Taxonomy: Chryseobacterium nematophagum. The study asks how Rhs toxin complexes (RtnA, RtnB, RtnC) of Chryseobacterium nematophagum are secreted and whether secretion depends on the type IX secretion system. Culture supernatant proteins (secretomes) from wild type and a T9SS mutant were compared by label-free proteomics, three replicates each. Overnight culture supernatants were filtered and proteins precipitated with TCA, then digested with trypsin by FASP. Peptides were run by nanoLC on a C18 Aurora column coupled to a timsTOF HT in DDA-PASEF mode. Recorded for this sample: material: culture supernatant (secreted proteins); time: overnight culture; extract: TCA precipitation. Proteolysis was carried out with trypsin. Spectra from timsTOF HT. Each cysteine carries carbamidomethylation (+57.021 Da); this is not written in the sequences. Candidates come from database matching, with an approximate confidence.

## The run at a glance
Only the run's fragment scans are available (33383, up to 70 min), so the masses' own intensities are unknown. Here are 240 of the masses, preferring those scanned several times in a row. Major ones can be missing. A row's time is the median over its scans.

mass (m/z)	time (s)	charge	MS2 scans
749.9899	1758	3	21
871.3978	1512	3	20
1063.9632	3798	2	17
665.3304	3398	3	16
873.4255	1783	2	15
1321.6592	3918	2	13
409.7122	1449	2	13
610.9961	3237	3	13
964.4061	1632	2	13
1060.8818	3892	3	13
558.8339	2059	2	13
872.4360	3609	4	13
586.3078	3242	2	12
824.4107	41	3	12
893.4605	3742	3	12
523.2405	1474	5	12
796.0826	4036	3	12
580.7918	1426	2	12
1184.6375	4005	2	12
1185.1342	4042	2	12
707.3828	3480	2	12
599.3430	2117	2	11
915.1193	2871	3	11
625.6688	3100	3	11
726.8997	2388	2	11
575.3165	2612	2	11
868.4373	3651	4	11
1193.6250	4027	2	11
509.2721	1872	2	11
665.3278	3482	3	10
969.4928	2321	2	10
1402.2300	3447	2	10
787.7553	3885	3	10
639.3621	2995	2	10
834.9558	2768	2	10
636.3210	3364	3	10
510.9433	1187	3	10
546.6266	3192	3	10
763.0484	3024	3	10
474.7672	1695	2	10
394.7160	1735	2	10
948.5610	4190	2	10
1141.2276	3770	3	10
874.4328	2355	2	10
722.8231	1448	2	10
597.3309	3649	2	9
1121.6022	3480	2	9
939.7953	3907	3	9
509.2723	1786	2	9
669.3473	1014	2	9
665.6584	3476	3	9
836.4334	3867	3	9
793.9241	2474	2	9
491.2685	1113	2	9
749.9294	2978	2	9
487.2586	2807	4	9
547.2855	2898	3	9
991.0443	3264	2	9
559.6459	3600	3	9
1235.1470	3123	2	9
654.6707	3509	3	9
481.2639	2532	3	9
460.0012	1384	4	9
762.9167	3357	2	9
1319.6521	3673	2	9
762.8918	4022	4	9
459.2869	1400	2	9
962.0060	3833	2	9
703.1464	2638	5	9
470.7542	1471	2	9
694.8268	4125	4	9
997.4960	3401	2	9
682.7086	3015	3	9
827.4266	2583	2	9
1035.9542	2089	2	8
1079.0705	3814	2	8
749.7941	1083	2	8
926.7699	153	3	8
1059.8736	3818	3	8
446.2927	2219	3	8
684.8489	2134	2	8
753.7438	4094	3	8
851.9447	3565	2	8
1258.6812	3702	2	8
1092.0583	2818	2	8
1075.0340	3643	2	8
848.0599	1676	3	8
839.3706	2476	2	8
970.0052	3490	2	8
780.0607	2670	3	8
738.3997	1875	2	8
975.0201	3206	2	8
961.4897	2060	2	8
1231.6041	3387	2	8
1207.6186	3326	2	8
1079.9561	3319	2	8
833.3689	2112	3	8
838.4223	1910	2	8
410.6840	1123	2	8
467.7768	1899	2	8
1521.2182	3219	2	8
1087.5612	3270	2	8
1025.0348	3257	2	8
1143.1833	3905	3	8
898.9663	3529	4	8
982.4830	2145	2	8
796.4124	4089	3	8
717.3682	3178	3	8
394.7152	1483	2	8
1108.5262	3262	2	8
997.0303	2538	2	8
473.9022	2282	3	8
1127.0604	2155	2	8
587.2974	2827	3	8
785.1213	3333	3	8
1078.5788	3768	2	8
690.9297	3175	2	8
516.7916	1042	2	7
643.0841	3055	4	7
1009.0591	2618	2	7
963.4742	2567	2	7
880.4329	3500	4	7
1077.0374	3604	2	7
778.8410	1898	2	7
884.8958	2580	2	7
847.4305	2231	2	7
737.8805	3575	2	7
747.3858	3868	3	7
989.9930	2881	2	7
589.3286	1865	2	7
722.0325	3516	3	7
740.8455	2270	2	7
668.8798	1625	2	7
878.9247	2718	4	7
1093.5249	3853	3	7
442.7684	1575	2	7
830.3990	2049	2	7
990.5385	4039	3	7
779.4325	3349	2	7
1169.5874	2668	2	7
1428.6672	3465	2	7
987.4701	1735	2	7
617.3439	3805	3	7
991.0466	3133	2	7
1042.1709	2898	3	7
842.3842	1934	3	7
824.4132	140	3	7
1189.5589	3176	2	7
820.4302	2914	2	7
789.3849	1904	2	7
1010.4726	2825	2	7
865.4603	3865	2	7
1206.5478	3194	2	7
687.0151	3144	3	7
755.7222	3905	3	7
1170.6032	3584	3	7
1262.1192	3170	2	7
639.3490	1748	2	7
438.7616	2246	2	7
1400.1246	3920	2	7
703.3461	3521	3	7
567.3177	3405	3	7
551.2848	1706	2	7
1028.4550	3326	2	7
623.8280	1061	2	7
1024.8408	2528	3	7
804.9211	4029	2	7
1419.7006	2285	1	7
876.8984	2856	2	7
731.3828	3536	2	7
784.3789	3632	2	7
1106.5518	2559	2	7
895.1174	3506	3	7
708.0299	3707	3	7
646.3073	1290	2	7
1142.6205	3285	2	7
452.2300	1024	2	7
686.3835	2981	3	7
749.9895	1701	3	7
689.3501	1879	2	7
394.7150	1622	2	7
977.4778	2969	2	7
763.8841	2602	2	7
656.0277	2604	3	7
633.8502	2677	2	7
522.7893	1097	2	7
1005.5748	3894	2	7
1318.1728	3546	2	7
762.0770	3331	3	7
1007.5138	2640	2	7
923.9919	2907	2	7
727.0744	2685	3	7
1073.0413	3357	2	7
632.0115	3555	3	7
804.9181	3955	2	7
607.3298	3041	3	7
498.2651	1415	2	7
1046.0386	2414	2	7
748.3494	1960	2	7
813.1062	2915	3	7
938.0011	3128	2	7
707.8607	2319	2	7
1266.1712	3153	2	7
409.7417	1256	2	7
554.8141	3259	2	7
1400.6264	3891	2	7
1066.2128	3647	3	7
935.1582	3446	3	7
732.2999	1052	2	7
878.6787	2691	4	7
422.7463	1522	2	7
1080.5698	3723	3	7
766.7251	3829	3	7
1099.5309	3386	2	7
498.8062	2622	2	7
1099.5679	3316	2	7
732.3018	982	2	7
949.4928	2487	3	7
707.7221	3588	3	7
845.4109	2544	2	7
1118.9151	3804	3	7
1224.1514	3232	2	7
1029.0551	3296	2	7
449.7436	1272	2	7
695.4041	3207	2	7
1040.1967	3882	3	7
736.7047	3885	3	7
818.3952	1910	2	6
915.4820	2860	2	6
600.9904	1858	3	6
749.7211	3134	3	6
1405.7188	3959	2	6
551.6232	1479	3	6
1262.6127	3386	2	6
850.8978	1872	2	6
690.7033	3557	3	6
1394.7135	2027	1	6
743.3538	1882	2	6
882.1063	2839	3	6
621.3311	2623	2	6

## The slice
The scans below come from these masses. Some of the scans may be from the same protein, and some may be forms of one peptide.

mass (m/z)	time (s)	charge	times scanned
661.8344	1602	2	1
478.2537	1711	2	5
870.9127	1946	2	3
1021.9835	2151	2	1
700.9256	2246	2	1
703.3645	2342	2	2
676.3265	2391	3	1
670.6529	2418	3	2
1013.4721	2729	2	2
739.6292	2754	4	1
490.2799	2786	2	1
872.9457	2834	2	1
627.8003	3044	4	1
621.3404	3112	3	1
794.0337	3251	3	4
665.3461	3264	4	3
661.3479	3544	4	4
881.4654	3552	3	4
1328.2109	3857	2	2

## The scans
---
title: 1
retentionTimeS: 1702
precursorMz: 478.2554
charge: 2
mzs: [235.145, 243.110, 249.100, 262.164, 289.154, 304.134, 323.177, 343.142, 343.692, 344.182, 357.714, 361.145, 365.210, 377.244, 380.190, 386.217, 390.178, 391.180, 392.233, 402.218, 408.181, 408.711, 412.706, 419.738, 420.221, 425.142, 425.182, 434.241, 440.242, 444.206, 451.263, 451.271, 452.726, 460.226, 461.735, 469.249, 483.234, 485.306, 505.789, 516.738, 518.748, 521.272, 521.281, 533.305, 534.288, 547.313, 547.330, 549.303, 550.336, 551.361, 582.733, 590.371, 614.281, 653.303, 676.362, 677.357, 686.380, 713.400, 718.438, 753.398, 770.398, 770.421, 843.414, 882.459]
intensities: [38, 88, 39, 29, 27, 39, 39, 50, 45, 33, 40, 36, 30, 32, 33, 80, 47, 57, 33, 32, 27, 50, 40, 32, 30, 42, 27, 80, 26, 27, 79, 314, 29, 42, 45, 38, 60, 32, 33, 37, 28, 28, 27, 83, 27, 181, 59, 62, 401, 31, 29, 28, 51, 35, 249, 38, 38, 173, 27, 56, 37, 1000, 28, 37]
Marked peaks:
mz,ion
451.263,y3 +YLR
550.336,y4 +V
713.400,y5 +Y
770.421,y6 +G
243.110,b3 +GQG
434.241,y3-NH3
533.305,y4-NH3
753.398,y6-NH3
469.249,p-H2O++
Candidate: GQGYVYLR, 99%

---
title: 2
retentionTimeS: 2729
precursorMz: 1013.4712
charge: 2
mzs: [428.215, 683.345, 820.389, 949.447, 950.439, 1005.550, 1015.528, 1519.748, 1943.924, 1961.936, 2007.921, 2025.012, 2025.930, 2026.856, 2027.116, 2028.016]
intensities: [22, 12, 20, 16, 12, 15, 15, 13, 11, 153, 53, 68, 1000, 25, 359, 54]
Marked peaks:
mz,ion
683.345,y5
820.389,y6 +H
949.447,y7 +E
1519.748,y12
2025.930,p
Candidate: [-17.0265]-QFM[+15.9949]TSEQLLEHWQGHR, 90%

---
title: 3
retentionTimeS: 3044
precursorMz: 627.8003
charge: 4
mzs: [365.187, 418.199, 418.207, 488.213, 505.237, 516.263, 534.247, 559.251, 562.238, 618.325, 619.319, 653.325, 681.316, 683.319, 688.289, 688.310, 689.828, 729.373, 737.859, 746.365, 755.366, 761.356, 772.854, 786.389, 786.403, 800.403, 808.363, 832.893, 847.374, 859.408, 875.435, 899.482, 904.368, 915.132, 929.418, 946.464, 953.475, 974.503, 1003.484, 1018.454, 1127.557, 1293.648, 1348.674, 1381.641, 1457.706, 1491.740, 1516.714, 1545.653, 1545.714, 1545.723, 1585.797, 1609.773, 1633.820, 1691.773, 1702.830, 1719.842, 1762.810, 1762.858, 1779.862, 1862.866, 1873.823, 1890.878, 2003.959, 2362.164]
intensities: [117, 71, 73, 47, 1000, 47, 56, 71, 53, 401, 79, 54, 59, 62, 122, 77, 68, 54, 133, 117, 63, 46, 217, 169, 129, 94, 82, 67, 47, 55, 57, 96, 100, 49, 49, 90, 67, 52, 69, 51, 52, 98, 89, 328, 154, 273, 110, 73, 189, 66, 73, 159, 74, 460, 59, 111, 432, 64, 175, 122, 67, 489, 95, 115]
Marked peaks:
mz,ion
418.207,y3 +ENR
505.237,y4 +S
618.325,y5 +I
1127.557,y9
689.828,y11++ +NH
1491.740,y12 +I
1719.842,y14 +DI
559.251,b4
688.289,b5 +E
904.368,b7 +TD
1381.641,b11
772.854,b12++ +Y
1691.773,b13 +F
1762.810,b14 +A
1890.878,b15 +Q
2003.959,b16 +I
488.213,y4-NH3
365.187,y6-NH3++
800.403,y7-NH3
946.464,y8-H2O
681.316,y11-NH3++
737.859,y12-NH3++
1702.830,y14-NH3
1873.823,b15-NH3
1862.866,a15
562.238,int. NHYF
Candidate: KWDEETDIINHYFAQISENR, 99%

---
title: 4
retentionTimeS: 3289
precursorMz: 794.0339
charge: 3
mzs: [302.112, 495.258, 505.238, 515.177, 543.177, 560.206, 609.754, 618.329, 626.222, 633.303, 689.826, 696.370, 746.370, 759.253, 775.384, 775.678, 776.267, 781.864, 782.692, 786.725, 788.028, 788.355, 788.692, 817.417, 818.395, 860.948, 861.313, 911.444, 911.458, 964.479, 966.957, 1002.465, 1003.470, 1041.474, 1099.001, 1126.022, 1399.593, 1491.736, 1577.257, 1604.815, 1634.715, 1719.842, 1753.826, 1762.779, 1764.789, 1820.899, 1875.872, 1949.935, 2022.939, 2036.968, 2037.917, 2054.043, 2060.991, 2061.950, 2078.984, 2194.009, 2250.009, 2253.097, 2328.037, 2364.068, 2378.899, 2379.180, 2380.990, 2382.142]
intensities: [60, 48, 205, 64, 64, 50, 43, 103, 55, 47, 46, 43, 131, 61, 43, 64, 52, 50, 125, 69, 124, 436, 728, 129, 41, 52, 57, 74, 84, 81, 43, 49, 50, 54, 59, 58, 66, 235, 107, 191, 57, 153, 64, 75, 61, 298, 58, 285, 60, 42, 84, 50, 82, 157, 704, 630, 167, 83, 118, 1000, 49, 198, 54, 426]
Compared with scan 3, the neutral mass is about 128.09 Da lighter. The peaks in common include scan 3's y4, y5, y11++, y12 and y14. Moved by the same mass: that scan's b5 to 560.206 (b4 here), b7 to 776.267 (b6 here), b14 to 1634.715 (b13 here), b15 to 1762.779 (b14 here), b16 to 1875.872 (b15 here).
Marked peaks:
mz,ion
505.238,y4
618.329,y5 +I
746.370,y6 +Q
817.417,y7 +A
964.479,y8 +F
689.826,y11++ +NHY
1491.736,y12 +I
1604.815,y13 +I
1719.842,y14 +D
1820.899,y15 +T
1949.935,y16 +E
2078.984,y17 +E
2194.009,y18 +D
302.112,b2 +WD
560.206,b4 +EE
776.267,b6 +TD
1634.715,b13
1762.779,b14 +Q
1875.872,b15 +I
966.957,y16-NH3++
2060.991,y17-H2O
2061.950,y17-NH3
1399.593,b11-NH3
788.028,p-H2O+++
788.355,p-NH3+++
788.692,p-NH3+++ iso1
Candidate: WDEETDIINHYFAQISENR, 99%

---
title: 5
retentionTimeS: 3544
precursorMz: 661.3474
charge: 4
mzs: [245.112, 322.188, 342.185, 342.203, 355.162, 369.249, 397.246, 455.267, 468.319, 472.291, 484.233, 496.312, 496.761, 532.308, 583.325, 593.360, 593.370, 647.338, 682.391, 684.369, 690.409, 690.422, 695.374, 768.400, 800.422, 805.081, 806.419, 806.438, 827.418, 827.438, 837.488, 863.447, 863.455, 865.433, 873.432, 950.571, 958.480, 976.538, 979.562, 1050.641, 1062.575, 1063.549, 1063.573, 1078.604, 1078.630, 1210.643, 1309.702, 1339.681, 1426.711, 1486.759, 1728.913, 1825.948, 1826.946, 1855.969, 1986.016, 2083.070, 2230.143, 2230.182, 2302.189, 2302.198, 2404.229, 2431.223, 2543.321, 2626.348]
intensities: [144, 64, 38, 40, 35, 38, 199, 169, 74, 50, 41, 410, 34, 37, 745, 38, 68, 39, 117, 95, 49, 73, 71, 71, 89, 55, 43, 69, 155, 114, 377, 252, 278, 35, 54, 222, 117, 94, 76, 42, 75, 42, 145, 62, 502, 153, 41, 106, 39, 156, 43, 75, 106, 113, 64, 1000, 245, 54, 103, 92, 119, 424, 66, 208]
Marked peaks:
mz,ion
806.438,y7
863.455,y8 +G
976.538,y9 +I
1063.573,y10 +S
1210.643,y11 +F
1339.681,y12 +E
1486.759,y13 +F
800.422,y14++ +L
1986.016,y17 +EKE
2083.070,y18 +P
2230.143,y19 +F
2543.321,y22 +IEA
342.203,b3 +VIE
768.400,b7-H2O
Candidate: VIEAFPEKELFEFSIGGMRPFAK, 99%

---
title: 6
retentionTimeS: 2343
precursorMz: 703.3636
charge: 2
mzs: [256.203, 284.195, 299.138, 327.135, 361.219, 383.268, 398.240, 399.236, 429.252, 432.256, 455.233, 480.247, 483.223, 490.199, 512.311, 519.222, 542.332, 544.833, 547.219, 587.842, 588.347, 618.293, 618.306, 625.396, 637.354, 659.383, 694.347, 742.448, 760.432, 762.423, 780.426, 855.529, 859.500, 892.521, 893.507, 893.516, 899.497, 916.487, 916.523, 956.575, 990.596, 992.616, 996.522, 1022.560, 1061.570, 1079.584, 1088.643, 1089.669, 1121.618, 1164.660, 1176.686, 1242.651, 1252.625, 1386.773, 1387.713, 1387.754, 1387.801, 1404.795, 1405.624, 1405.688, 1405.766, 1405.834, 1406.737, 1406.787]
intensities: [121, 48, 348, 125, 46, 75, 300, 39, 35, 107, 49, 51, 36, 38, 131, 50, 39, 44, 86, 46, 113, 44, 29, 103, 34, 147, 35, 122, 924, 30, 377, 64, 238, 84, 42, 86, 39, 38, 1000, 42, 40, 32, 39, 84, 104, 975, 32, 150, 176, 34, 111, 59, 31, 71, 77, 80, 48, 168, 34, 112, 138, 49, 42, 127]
Marked peaks:
mz,ion
361.219,y3 +SVR
432.256,y4 +A
659.383,y6 +NL
760.432,y7 +T
859.500,y8 +V
916.523,y9 +G
1079.584,y10 +Y
1242.651,y11 +Y
327.135,b2 +YY
490.199,b3 +Y
547.219,b4 +G
899.497,y9-NH3
1061.570,y10-H2O
299.138,a2
519.222,a4
483.223,int. YYGV
Candidate: YYYGVTNLASVR, 99%

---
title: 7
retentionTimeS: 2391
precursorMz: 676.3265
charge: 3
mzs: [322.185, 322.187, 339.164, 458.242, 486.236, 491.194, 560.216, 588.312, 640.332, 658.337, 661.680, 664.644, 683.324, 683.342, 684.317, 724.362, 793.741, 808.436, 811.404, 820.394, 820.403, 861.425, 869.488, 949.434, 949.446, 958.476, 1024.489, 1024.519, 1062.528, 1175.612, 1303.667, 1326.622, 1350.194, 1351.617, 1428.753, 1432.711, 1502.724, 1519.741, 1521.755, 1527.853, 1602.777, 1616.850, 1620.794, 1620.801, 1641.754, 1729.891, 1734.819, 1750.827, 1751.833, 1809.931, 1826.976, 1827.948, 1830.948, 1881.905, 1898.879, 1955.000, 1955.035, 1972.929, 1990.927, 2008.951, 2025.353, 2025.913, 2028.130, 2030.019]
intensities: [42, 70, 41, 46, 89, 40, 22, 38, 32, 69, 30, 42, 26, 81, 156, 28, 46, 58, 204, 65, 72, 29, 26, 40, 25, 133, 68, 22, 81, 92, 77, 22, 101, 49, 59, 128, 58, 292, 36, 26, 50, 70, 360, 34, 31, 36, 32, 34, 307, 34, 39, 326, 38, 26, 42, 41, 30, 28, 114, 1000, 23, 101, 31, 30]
Relative to scan 2, the neutral mass is about 1.03 Da heavier. The peaks in common include scan 2's y5, y6, y7 and y12.
Marked peaks:
mz,ion
683.342,y5
820.394,y6 +H
949.434,y7 +E
1062.528,y8 +L
1175.612,y9 +L
588.312,y9++
1303.667,y10 +Q
1432.711,y11 +E
1519.741,y12 +S
1620.794,y13 +T
1751.833,y14 +M
1898.879,y15 +F
1502.724,y12-NH3
1602.777,y13-H2O
1734.819,y14-NH3
491.194,b4-NH3
1326.622,b11-H2O
1641.754,b13-NH3
Candidate: QFMTSEQLLEHWQGHR, 99%

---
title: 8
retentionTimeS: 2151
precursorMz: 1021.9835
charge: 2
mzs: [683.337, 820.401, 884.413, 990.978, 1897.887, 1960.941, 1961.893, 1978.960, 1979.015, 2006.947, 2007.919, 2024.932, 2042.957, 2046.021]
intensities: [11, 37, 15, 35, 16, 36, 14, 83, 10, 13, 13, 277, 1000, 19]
Marked peaks:
mz,ion
683.337,y5
820.401,y6 +H
884.413,y14++
1897.887,y15-NH3
2042.957,p
Candidate: QFM[+15.9949]TSEQLLEHWQGHR, 60% / another sequence or form, 40%

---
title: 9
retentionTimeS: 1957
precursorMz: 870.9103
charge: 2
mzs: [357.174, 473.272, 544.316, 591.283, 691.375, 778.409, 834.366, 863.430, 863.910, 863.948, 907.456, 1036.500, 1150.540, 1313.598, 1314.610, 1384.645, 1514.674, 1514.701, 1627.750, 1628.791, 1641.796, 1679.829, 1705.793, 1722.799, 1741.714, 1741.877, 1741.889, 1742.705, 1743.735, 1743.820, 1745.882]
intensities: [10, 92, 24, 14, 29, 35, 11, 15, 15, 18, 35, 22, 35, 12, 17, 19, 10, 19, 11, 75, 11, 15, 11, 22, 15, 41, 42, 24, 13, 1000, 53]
Marked peaks:
mz,ion
473.272,y4
544.316,y5 +A
691.375,y6 +F
778.409,y7 +S
907.456,y8 +E
1036.500,y9 +E
1150.540,y10 +N
1313.598,y11 +Y
1384.645,y12 +A
357.174,b3 +NIE
591.283,b5 +AY
834.366,b7 +NE
1314.610,y11 iso1
Candidate: NIEAYNEESFAPQTK, 99%

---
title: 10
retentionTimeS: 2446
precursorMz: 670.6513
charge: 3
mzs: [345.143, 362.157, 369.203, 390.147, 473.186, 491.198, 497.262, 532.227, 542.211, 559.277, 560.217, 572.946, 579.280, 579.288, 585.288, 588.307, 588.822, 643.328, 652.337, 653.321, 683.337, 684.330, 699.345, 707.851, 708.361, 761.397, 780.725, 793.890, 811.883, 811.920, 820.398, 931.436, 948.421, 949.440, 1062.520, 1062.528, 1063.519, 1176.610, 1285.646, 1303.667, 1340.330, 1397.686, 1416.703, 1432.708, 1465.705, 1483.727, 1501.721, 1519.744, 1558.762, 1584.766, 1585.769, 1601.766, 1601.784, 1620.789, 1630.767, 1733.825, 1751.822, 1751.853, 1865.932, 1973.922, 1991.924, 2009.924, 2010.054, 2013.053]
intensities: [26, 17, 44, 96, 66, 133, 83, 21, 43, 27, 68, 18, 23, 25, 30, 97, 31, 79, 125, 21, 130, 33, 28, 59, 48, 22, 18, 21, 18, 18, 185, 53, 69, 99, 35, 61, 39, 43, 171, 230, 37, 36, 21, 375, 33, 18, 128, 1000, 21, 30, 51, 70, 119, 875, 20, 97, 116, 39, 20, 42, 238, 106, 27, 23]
Compared with scan 2, this peptide measures about 16.00 Da lighter. Recurring here: scan 2's y5, y6, y7 and y12.
Marked peaks:
mz,ion
369.203,y3 +GHR
497.262,y4 +Q
683.337,y5 +W
820.398,y6 +H
949.440,y7 +E
1062.520,y8 +L
588.307,y9++ +L
1303.667,y10 +Q
652.337,y10++
1432.708,y11 +E
1519.744,y12 +S
1620.789,y13 +T
1751.822,y14 +M
390.147,b3 +[-17.0265]-QFM
491.198,b4 +T
948.421,b8
931.436,y7-H2O
1285.646,y10-H2O
643.328,y10-H2O++
707.851,y11-H2O++
1501.721,y12-H2O
1733.825,y14-H2O
473.186,b4-H2O
560.217,b5-H2O
362.157,a3
2009.924,p
345.143,int. SEQ
1063.519,y8 iso1
Candidate: [-17.0265]-QFMTSEQLLEHWQGHR, 99%

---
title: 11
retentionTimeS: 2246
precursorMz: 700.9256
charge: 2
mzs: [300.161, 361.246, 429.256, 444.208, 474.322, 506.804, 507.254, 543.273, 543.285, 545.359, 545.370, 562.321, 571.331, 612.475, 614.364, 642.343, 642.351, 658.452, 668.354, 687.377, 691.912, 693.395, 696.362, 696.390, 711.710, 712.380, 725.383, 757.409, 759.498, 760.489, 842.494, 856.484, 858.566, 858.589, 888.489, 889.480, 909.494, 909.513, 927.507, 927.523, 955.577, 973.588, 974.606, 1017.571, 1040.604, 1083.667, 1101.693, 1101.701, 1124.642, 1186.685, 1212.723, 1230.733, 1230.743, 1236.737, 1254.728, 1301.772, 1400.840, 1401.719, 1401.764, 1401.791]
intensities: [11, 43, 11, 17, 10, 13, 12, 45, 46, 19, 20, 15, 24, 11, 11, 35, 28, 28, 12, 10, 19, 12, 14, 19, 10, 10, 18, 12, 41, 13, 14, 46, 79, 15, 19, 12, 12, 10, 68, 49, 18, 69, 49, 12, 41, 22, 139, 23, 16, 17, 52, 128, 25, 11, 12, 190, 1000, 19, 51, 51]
Marked peaks:
mz,ion
361.246,y3 +TLK
474.322,y4 +I
545.370,y5 +A
658.452,y6 +L
759.498,y7 +T
858.566,y8 +V
973.588,y9 +D
1101.693,y10 +K
1230.733,y11 +E
1301.772,y12 +A
300.161,b3 +VAE
543.273,b5 +KD
642.343,b6 +V
856.484,b8 +TL
927.507,b9 +A
1040.604,b10 +I
571.331,b11++ +T
1254.728,b12 +L
955.577,y9-H2O
1083.667,y10-H2O
1212.723,y11-H2O
725.383,b7-H2O
909.513,b9-H2O
1124.642,b11-NH3
562.321,b11-H2O++
1236.737,b12-H2O
691.912,p-H2O++
1400.840,p
444.208,int. AEKD
Candidate: VAEKDVTLAITLK, 99%

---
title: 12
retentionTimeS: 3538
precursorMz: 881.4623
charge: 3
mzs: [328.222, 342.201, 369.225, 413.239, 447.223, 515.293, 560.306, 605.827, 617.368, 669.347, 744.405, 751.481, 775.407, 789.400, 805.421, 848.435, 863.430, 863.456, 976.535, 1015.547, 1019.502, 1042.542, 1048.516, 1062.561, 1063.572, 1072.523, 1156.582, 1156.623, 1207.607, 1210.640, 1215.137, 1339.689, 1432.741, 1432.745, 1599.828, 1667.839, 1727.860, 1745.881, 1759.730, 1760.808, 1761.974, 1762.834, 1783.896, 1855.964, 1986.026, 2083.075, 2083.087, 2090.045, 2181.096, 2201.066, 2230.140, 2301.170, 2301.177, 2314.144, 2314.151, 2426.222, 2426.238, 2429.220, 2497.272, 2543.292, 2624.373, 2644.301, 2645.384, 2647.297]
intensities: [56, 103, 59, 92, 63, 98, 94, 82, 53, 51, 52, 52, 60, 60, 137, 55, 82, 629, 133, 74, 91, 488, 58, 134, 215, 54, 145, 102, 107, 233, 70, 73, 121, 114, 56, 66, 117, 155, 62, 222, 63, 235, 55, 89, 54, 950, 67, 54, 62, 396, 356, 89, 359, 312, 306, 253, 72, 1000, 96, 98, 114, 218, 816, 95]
The same neutral mass as scan 5, at another charge and at about the same time. The peaks in common include scan 5's y9, y10, y11, y12, y17, y18, y19 and y22.
Marked peaks:
mz,ion
863.456,y8
976.535,y9 +I
1063.572,y10 +S
1210.640,y11 +F
605.827,y11++
1339.689,y12 +E
1599.828,y14 +LF
1986.026,y17 +EKE
2083.075,y18 +P
2230.140,y19 +F
2301.177,y20 +A
2543.292,y22 +IE
848.435,y22+++
342.201,b3 +VIE
413.239,b4 +A
560.306,b5 +F
1156.623,b10
1432.741,b12 +FE
2181.096,b19
789.400,y7-NH3
Candidate: VIEAFPEKELFEFSIGGMRPFAK, 99%

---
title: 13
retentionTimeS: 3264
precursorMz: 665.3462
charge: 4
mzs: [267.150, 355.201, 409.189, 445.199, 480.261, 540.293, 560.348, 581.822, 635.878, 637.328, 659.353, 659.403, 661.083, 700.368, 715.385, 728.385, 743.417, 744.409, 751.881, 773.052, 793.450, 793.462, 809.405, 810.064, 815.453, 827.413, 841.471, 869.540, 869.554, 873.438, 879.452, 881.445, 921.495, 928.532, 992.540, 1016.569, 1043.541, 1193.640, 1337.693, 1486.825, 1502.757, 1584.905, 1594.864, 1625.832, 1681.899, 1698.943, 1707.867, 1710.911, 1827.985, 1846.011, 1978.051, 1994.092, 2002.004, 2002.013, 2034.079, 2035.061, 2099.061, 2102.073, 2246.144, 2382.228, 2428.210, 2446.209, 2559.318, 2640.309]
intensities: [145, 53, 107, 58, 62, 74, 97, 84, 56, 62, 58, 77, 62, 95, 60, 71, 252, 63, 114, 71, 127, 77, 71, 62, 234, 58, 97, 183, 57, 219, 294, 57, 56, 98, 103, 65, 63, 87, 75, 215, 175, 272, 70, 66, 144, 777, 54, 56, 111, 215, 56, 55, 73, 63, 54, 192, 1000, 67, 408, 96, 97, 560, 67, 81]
Compared with scan 12, this peptide measures about 15.99 Da heavier. Shifted by that mass: scan 12's y8 to 879.452, y9 to 992.540, y17 to 2002.013, y18 to 2099.061, y19 to 2246.144.
Marked peaks:
mz,ion
879.452,y8
992.540,y9 +I
540.293,y10++ +S
1502.757,y13 +FEF
751.881,y13++
2002.013,y17
2099.061,y18 +P
700.368,y18+++
2246.144,y19 +F
773.052,y20+++ +A
2446.209,y21 +E
2559.318,y22 +I
1043.541,b9
815.453,y8-CH4SO
1337.693,y12-H2O
2382.228,y21-CH4SO
2428.210,y21-H2O
881.445,b15-H2O++
661.083,p-NH3++++
355.201,int. PEK
Candidate: VIEAFPEKELFEFSIGGM[+15.9949]RPFAK, 99%
Probable second peptide in the scan: FFNVTNTGDKPLVLSNVK, 3+, precursor 665.03. Ions: b3 409.189, y8 869.554, y15 1584.905, y16 1698.943, y17 1846.011

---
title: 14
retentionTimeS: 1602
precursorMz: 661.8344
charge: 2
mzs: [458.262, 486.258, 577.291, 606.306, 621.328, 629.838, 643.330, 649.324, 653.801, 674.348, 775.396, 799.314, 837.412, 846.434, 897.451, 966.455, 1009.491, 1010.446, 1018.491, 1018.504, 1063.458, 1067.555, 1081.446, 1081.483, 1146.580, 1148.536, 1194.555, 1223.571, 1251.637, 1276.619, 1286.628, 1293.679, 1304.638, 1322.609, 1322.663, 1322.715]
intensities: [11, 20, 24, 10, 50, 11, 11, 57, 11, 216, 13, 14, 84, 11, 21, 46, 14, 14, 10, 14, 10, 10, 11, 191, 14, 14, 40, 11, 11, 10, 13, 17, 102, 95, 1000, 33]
Marked peaks:
mz,ion
577.291,y5
674.348,y6 +P
837.412,y7 +Y
966.455,y8 +E
1081.483,y9 +D
1194.555,y10 +I
486.258,b4
649.324,b5 +Y
1148.536,b10
1063.458,y9-H2O
458.262,a4
621.328,a5
1322.663,p
Candidate: KIDEYPSLSDR, 99%

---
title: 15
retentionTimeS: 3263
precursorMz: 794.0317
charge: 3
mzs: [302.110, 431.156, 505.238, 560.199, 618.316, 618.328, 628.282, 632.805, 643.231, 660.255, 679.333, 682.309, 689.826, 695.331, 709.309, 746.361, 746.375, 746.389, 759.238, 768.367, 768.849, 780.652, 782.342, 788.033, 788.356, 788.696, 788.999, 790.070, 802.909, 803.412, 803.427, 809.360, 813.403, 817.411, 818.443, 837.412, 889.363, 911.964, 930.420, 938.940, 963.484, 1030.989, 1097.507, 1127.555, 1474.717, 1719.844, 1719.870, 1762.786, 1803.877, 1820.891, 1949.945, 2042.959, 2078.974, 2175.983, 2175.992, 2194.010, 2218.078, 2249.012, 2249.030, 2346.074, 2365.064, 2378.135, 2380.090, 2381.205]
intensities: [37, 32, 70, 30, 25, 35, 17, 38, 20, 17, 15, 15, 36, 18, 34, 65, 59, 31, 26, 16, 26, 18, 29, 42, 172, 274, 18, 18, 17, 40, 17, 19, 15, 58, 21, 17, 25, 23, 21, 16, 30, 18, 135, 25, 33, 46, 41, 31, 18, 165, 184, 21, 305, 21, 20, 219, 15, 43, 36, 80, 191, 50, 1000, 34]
Same precursor as scan 4 and at about the same time. The peaks in common include that scan's y6, y7, y11++, y14, y15, y16, y17 and y18.
Marked peaks:
mz,ion
505.238,y4
618.316,y5 +I
746.375,y6 +Q
817.411,y7 +A
1127.555,y9 +YF
632.805,y10++ +H
689.826,y11++ +N
802.909,y13++ +II
1719.844,y14 +D
1820.891,y15 +T
1949.945,y16 +E
2078.974,y17 +E
2194.010,y18 +D
1097.507,y18++
302.110,b2 +WD
431.156,b3 +E
560.199,b4 +E
889.363,b7 +TDI
782.342,b12++
1762.786,b14 +AQ
1474.717,y12-NH3
1803.877,y15-NH3
1030.989,y17-H2O++
2175.992,y18-H2O
643.231,b5-H2O
809.360,b13-NH3++
788.033,p-H2O+++
788.356,p-NH3+++
2380.090,p
788.696,p-NH3+++ iso1
Candidate: WDEETDIINHYFAQISENR, 99%

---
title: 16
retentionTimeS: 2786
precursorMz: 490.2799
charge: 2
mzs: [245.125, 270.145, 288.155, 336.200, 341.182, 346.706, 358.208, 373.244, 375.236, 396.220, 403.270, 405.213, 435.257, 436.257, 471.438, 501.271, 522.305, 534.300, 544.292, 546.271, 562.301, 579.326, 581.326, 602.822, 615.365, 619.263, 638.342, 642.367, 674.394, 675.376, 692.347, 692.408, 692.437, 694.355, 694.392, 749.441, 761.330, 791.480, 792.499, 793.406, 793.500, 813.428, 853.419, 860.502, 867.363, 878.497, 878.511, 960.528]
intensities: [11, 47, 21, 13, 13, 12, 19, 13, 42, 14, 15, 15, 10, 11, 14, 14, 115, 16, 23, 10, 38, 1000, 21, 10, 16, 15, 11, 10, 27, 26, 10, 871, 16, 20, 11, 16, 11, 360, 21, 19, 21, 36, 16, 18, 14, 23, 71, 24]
Marked peaks:
mz,ion
375.236,y3 +LSR
522.305,y4 +F
579.326,y5 +G
692.408,y6 +L
346.706,y6++
791.480,y7 +V
878.511,y8 +S
288.155,b3 +TSV
245.125,y2-NH3
358.208,y3-NH3
562.301,y5-NH3
674.394,y6-H2O
675.376,y6-NH3
860.502,y8-H2O
270.145,b3-H2O
405.213,int. GFLS
Candidate: TSVLGFLSR, 99%

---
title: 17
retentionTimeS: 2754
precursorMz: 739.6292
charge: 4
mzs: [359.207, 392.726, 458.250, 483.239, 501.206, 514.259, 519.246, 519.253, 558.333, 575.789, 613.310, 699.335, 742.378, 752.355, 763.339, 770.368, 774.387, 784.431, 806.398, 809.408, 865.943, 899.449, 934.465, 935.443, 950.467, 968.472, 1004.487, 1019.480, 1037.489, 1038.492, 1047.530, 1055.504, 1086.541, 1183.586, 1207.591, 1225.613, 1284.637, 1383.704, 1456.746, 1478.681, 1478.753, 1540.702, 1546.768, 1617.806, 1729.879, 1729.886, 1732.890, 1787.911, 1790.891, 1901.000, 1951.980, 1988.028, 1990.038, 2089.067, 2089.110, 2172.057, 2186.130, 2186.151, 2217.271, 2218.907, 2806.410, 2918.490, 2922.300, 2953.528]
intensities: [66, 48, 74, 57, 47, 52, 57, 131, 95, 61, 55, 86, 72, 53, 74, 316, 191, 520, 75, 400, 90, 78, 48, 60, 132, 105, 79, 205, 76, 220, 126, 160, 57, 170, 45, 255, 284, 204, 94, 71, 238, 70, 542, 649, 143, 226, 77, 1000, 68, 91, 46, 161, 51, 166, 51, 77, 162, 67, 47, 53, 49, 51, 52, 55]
Marked peaks:
mz,ion
359.207,y3 +PSR
558.333,y5 +AK
784.431,y7 +PE
392.726,y7++
899.449,y8 +D
1183.586,y10 +HF
1284.637,y11 +T
1383.704,y12 +V
1546.768,y13 +Y
1617.806,y14 +A
809.408,y14++
865.943,y15++ +I
1787.911,y16 +G
1901.000,y17 +L
1988.028,y18 +S
2089.067,y19 +T
2186.130,y20 +P
699.335,b7
770.368,b8 +A
968.472,b10 +PT
1055.504,b11 +S
1225.613,b13 +LG
2172.057,b21
1086.541,b21++
752.355,b8-H2O
950.467,b10-H2O
1037.489,b11-H2O
1207.591,b13-H2O
742.378,a8
Candidate: IPTQSGDAPTSLGIAYVTHFDPEAKPSR, 98%

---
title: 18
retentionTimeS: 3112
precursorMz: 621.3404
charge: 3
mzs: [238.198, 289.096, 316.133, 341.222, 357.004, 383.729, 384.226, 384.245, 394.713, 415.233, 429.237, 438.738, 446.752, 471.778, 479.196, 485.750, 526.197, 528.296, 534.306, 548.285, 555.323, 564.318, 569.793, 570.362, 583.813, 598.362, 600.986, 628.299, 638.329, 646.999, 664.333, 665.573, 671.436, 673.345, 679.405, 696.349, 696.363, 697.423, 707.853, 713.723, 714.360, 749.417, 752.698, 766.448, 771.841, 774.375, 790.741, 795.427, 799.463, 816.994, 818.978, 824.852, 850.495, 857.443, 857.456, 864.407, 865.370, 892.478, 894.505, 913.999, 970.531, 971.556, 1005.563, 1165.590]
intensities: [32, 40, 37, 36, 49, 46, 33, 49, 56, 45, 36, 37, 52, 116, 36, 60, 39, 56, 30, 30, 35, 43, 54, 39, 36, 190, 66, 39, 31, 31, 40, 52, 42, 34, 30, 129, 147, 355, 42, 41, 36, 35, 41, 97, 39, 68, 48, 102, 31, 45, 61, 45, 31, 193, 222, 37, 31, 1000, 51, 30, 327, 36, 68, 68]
Marked peaks:
mz,ion
696.349,y6
795.427,y7 +V
892.478,y8 +P
1005.563,y9 +L
1165.590,y10 +C
598.362,b6
697.423,b7 +V
857.456,b8 +C
429.237,b8++
970.531,b9 +L
534.306,b10++ +P
679.405,b7-H2O
570.362,a6
Candidate: KGDIALVCLPVEYISGK, 90%

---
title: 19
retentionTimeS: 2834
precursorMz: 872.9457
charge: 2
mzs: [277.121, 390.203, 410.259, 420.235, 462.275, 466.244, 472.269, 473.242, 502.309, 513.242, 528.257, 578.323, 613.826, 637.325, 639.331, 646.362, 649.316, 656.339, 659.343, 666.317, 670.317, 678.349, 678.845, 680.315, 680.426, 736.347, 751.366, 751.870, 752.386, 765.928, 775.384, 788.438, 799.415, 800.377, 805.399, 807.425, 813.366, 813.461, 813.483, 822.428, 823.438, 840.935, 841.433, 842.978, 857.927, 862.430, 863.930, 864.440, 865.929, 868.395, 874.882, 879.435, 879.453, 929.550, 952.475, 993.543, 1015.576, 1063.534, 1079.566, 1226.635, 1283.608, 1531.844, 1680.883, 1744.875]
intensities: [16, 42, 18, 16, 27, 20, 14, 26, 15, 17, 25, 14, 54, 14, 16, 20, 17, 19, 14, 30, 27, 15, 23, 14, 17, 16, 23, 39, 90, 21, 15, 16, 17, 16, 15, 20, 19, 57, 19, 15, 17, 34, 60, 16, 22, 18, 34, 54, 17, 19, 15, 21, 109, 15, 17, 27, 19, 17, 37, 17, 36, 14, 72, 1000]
Marked peaks:
mz,ion
462.275,y4
822.428,y7 +GM[+15.9949]R
879.453,y8 +G
1079.566,y10 +SI
1226.635,y11 +F
613.826,y11++
678.349,y12++ +E
751.870,y13++ +F
390.203,b3 +ELF
666.317,b5 +EF
1283.608,b11
805.399,y7-NH3
862.430,y8-NH3
1015.576,y10-CH4SO
799.415,y14-H2O++
863.930,p-H2O++
864.440,p-NH3++
1744.875,p
472.269,int. RPFA
678.845,y12++ iso1
Candidate: ELFEFSIGGM[+15.9949]RPFAK, 99%

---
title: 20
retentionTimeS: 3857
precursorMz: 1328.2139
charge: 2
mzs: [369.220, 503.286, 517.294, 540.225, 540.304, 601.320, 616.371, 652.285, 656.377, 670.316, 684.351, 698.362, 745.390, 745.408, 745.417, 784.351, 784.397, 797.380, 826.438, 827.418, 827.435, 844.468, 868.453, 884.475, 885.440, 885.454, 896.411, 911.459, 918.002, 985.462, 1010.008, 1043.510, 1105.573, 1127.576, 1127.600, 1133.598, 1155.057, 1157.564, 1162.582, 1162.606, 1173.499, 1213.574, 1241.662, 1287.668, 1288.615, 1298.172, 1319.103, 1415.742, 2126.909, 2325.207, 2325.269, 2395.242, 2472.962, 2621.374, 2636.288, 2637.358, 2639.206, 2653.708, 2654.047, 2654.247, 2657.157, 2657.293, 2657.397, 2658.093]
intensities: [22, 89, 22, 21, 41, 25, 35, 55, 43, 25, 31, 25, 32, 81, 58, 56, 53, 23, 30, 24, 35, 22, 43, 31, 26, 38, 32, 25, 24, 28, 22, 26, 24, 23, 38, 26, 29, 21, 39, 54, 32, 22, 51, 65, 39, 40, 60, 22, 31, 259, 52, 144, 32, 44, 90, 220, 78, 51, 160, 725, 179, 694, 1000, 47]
Marked peaks:
mz,ion
503.286,y4
616.371,y5 +I
745.408,y6 +E
844.468,y7 +V
1287.668,y11
1415.742,y12 +Q
1162.606,y20++
2395.242,y21 +A
656.377,b6
885.440,b8 +ND
1127.576,b10 +EI
827.435,y7-NH3
1105.573,y19-NH3++
Candidate: IFAPNLNDEILQTNDLVEIINEK, 90%

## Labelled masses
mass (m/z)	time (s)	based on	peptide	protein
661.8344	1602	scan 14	KIDEYPSLSDR	N-acetylmuramoyl-L-alanine amidase (A0A3M7TBX5)
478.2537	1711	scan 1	GQGYVYLR	Damage-inducible protein DinB (A0A3M7LCU8)
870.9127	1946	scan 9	NIEAYNEESFAPQTK	Damage-inducible protein DinB (A0A3M7LCU8)
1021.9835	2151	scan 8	QFM[+15.9949]TSEQLLEHWQGHR (uncertain)	Damage-inducible protein DinB (A0A3M7LCU8), if the peptide is right
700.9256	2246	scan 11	VAEKDVTLAITLK	N-acetylmuramoyl-L-alanine amidase (A0A3M7TBX5)
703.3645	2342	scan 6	YYYGVTNLASVR	N-acetylmuramoyl-L-alanine amidase (A0A3M7TBX5)
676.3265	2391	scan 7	QFMTSEQLLEHWQGHR	Damage-inducible protein DinB (A0A3M7LCU8)
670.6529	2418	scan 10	[-17.0265]-QFMTSEQLLEHWQGHR	Damage-inducible protein DinB (A0A3M7LCU8)
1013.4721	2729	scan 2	[-17.0265]-QFM[+15.9949]TSEQLLEHWQGHR	Damage-inducible protein DinB (A0A3M7LCU8)
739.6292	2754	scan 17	IPTQSGDAPTSLGIAYVTHFDPEAKPSR	RagB/SusD family nutrient uptake outer membrane protein (A0A3M7LB72)
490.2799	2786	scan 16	TSVLGFLSR	RagB/SusD family nutrient uptake outer membrane protein (A0A3M7LB72)
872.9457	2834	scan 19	ELFEFSIGGM[+15.9949]RPFAK	Damage-inducible protein DinB (A0A3M7LCU8)
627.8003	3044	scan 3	KWDEETDIINHYFAQISENR	Damage-inducible protein DinB (A0A3M7LCU8)
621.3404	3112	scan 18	KGDIALVCLPVEYISGK	Long-chain fatty acid--CoA ligase (A0A3M7L8U8)
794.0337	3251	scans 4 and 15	WDEETDIINHYFAQISENR	Damage-inducible protein DinB (A0A3M7LCU8)
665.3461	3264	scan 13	VIEAFPEKELFEFSIGGM[+15.9949]RPFAK	Damage-inducible protein DinB (A0A3M7LCU8)
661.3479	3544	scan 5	VIEAFPEKELFEFSIGGMRPFAK	Damage-inducible protein DinB (A0A3M7LCU8)
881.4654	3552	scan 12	VIEAFPEKELFEFSIGGMRPFAK	Damage-inducible protein DinB (A0A3M7LCU8)
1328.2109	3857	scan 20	IFAPNLNDEILQTNDLVEIINEK	Long-chain fatty acid--CoA ligase (A0A3M7L8U8)

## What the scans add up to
- Scans 1, 2, 3, 4, 5, 7, 9, 10, 12, 13, 15 and 19: 7 peptides of Damage-inducible protein DinB (D1632_06835, A0A3M7LCU8). These scans cover residues 10-25, 31-53, 73-87, 93-112 and 143-150 of its 163 residues. Scan 8 may belong here too.
- Scans 6, 11 and 14: 3 peptides of N-acetylmuramoyl-L-alanine amidase (D1631_01595, A0A3M7TBX5). These scans cover residues 52-64, 82-92 and 320-331 of its 429 residues.
- Scans 16 and 17: 2 peptides of RagB/SusD family nutrient uptake outer membrane protein (D1632_07405, A0A3M7LB72). These scans cover residues 160-187 and 222-230 of its 490 residues.
- Scans 18 and 20: 2 peptides of Long-chain fatty acid--CoA ligase (D1632_16840, A0A3M7L8U8). These scans cover residues 73-89 and 212-234 of its 341 residues.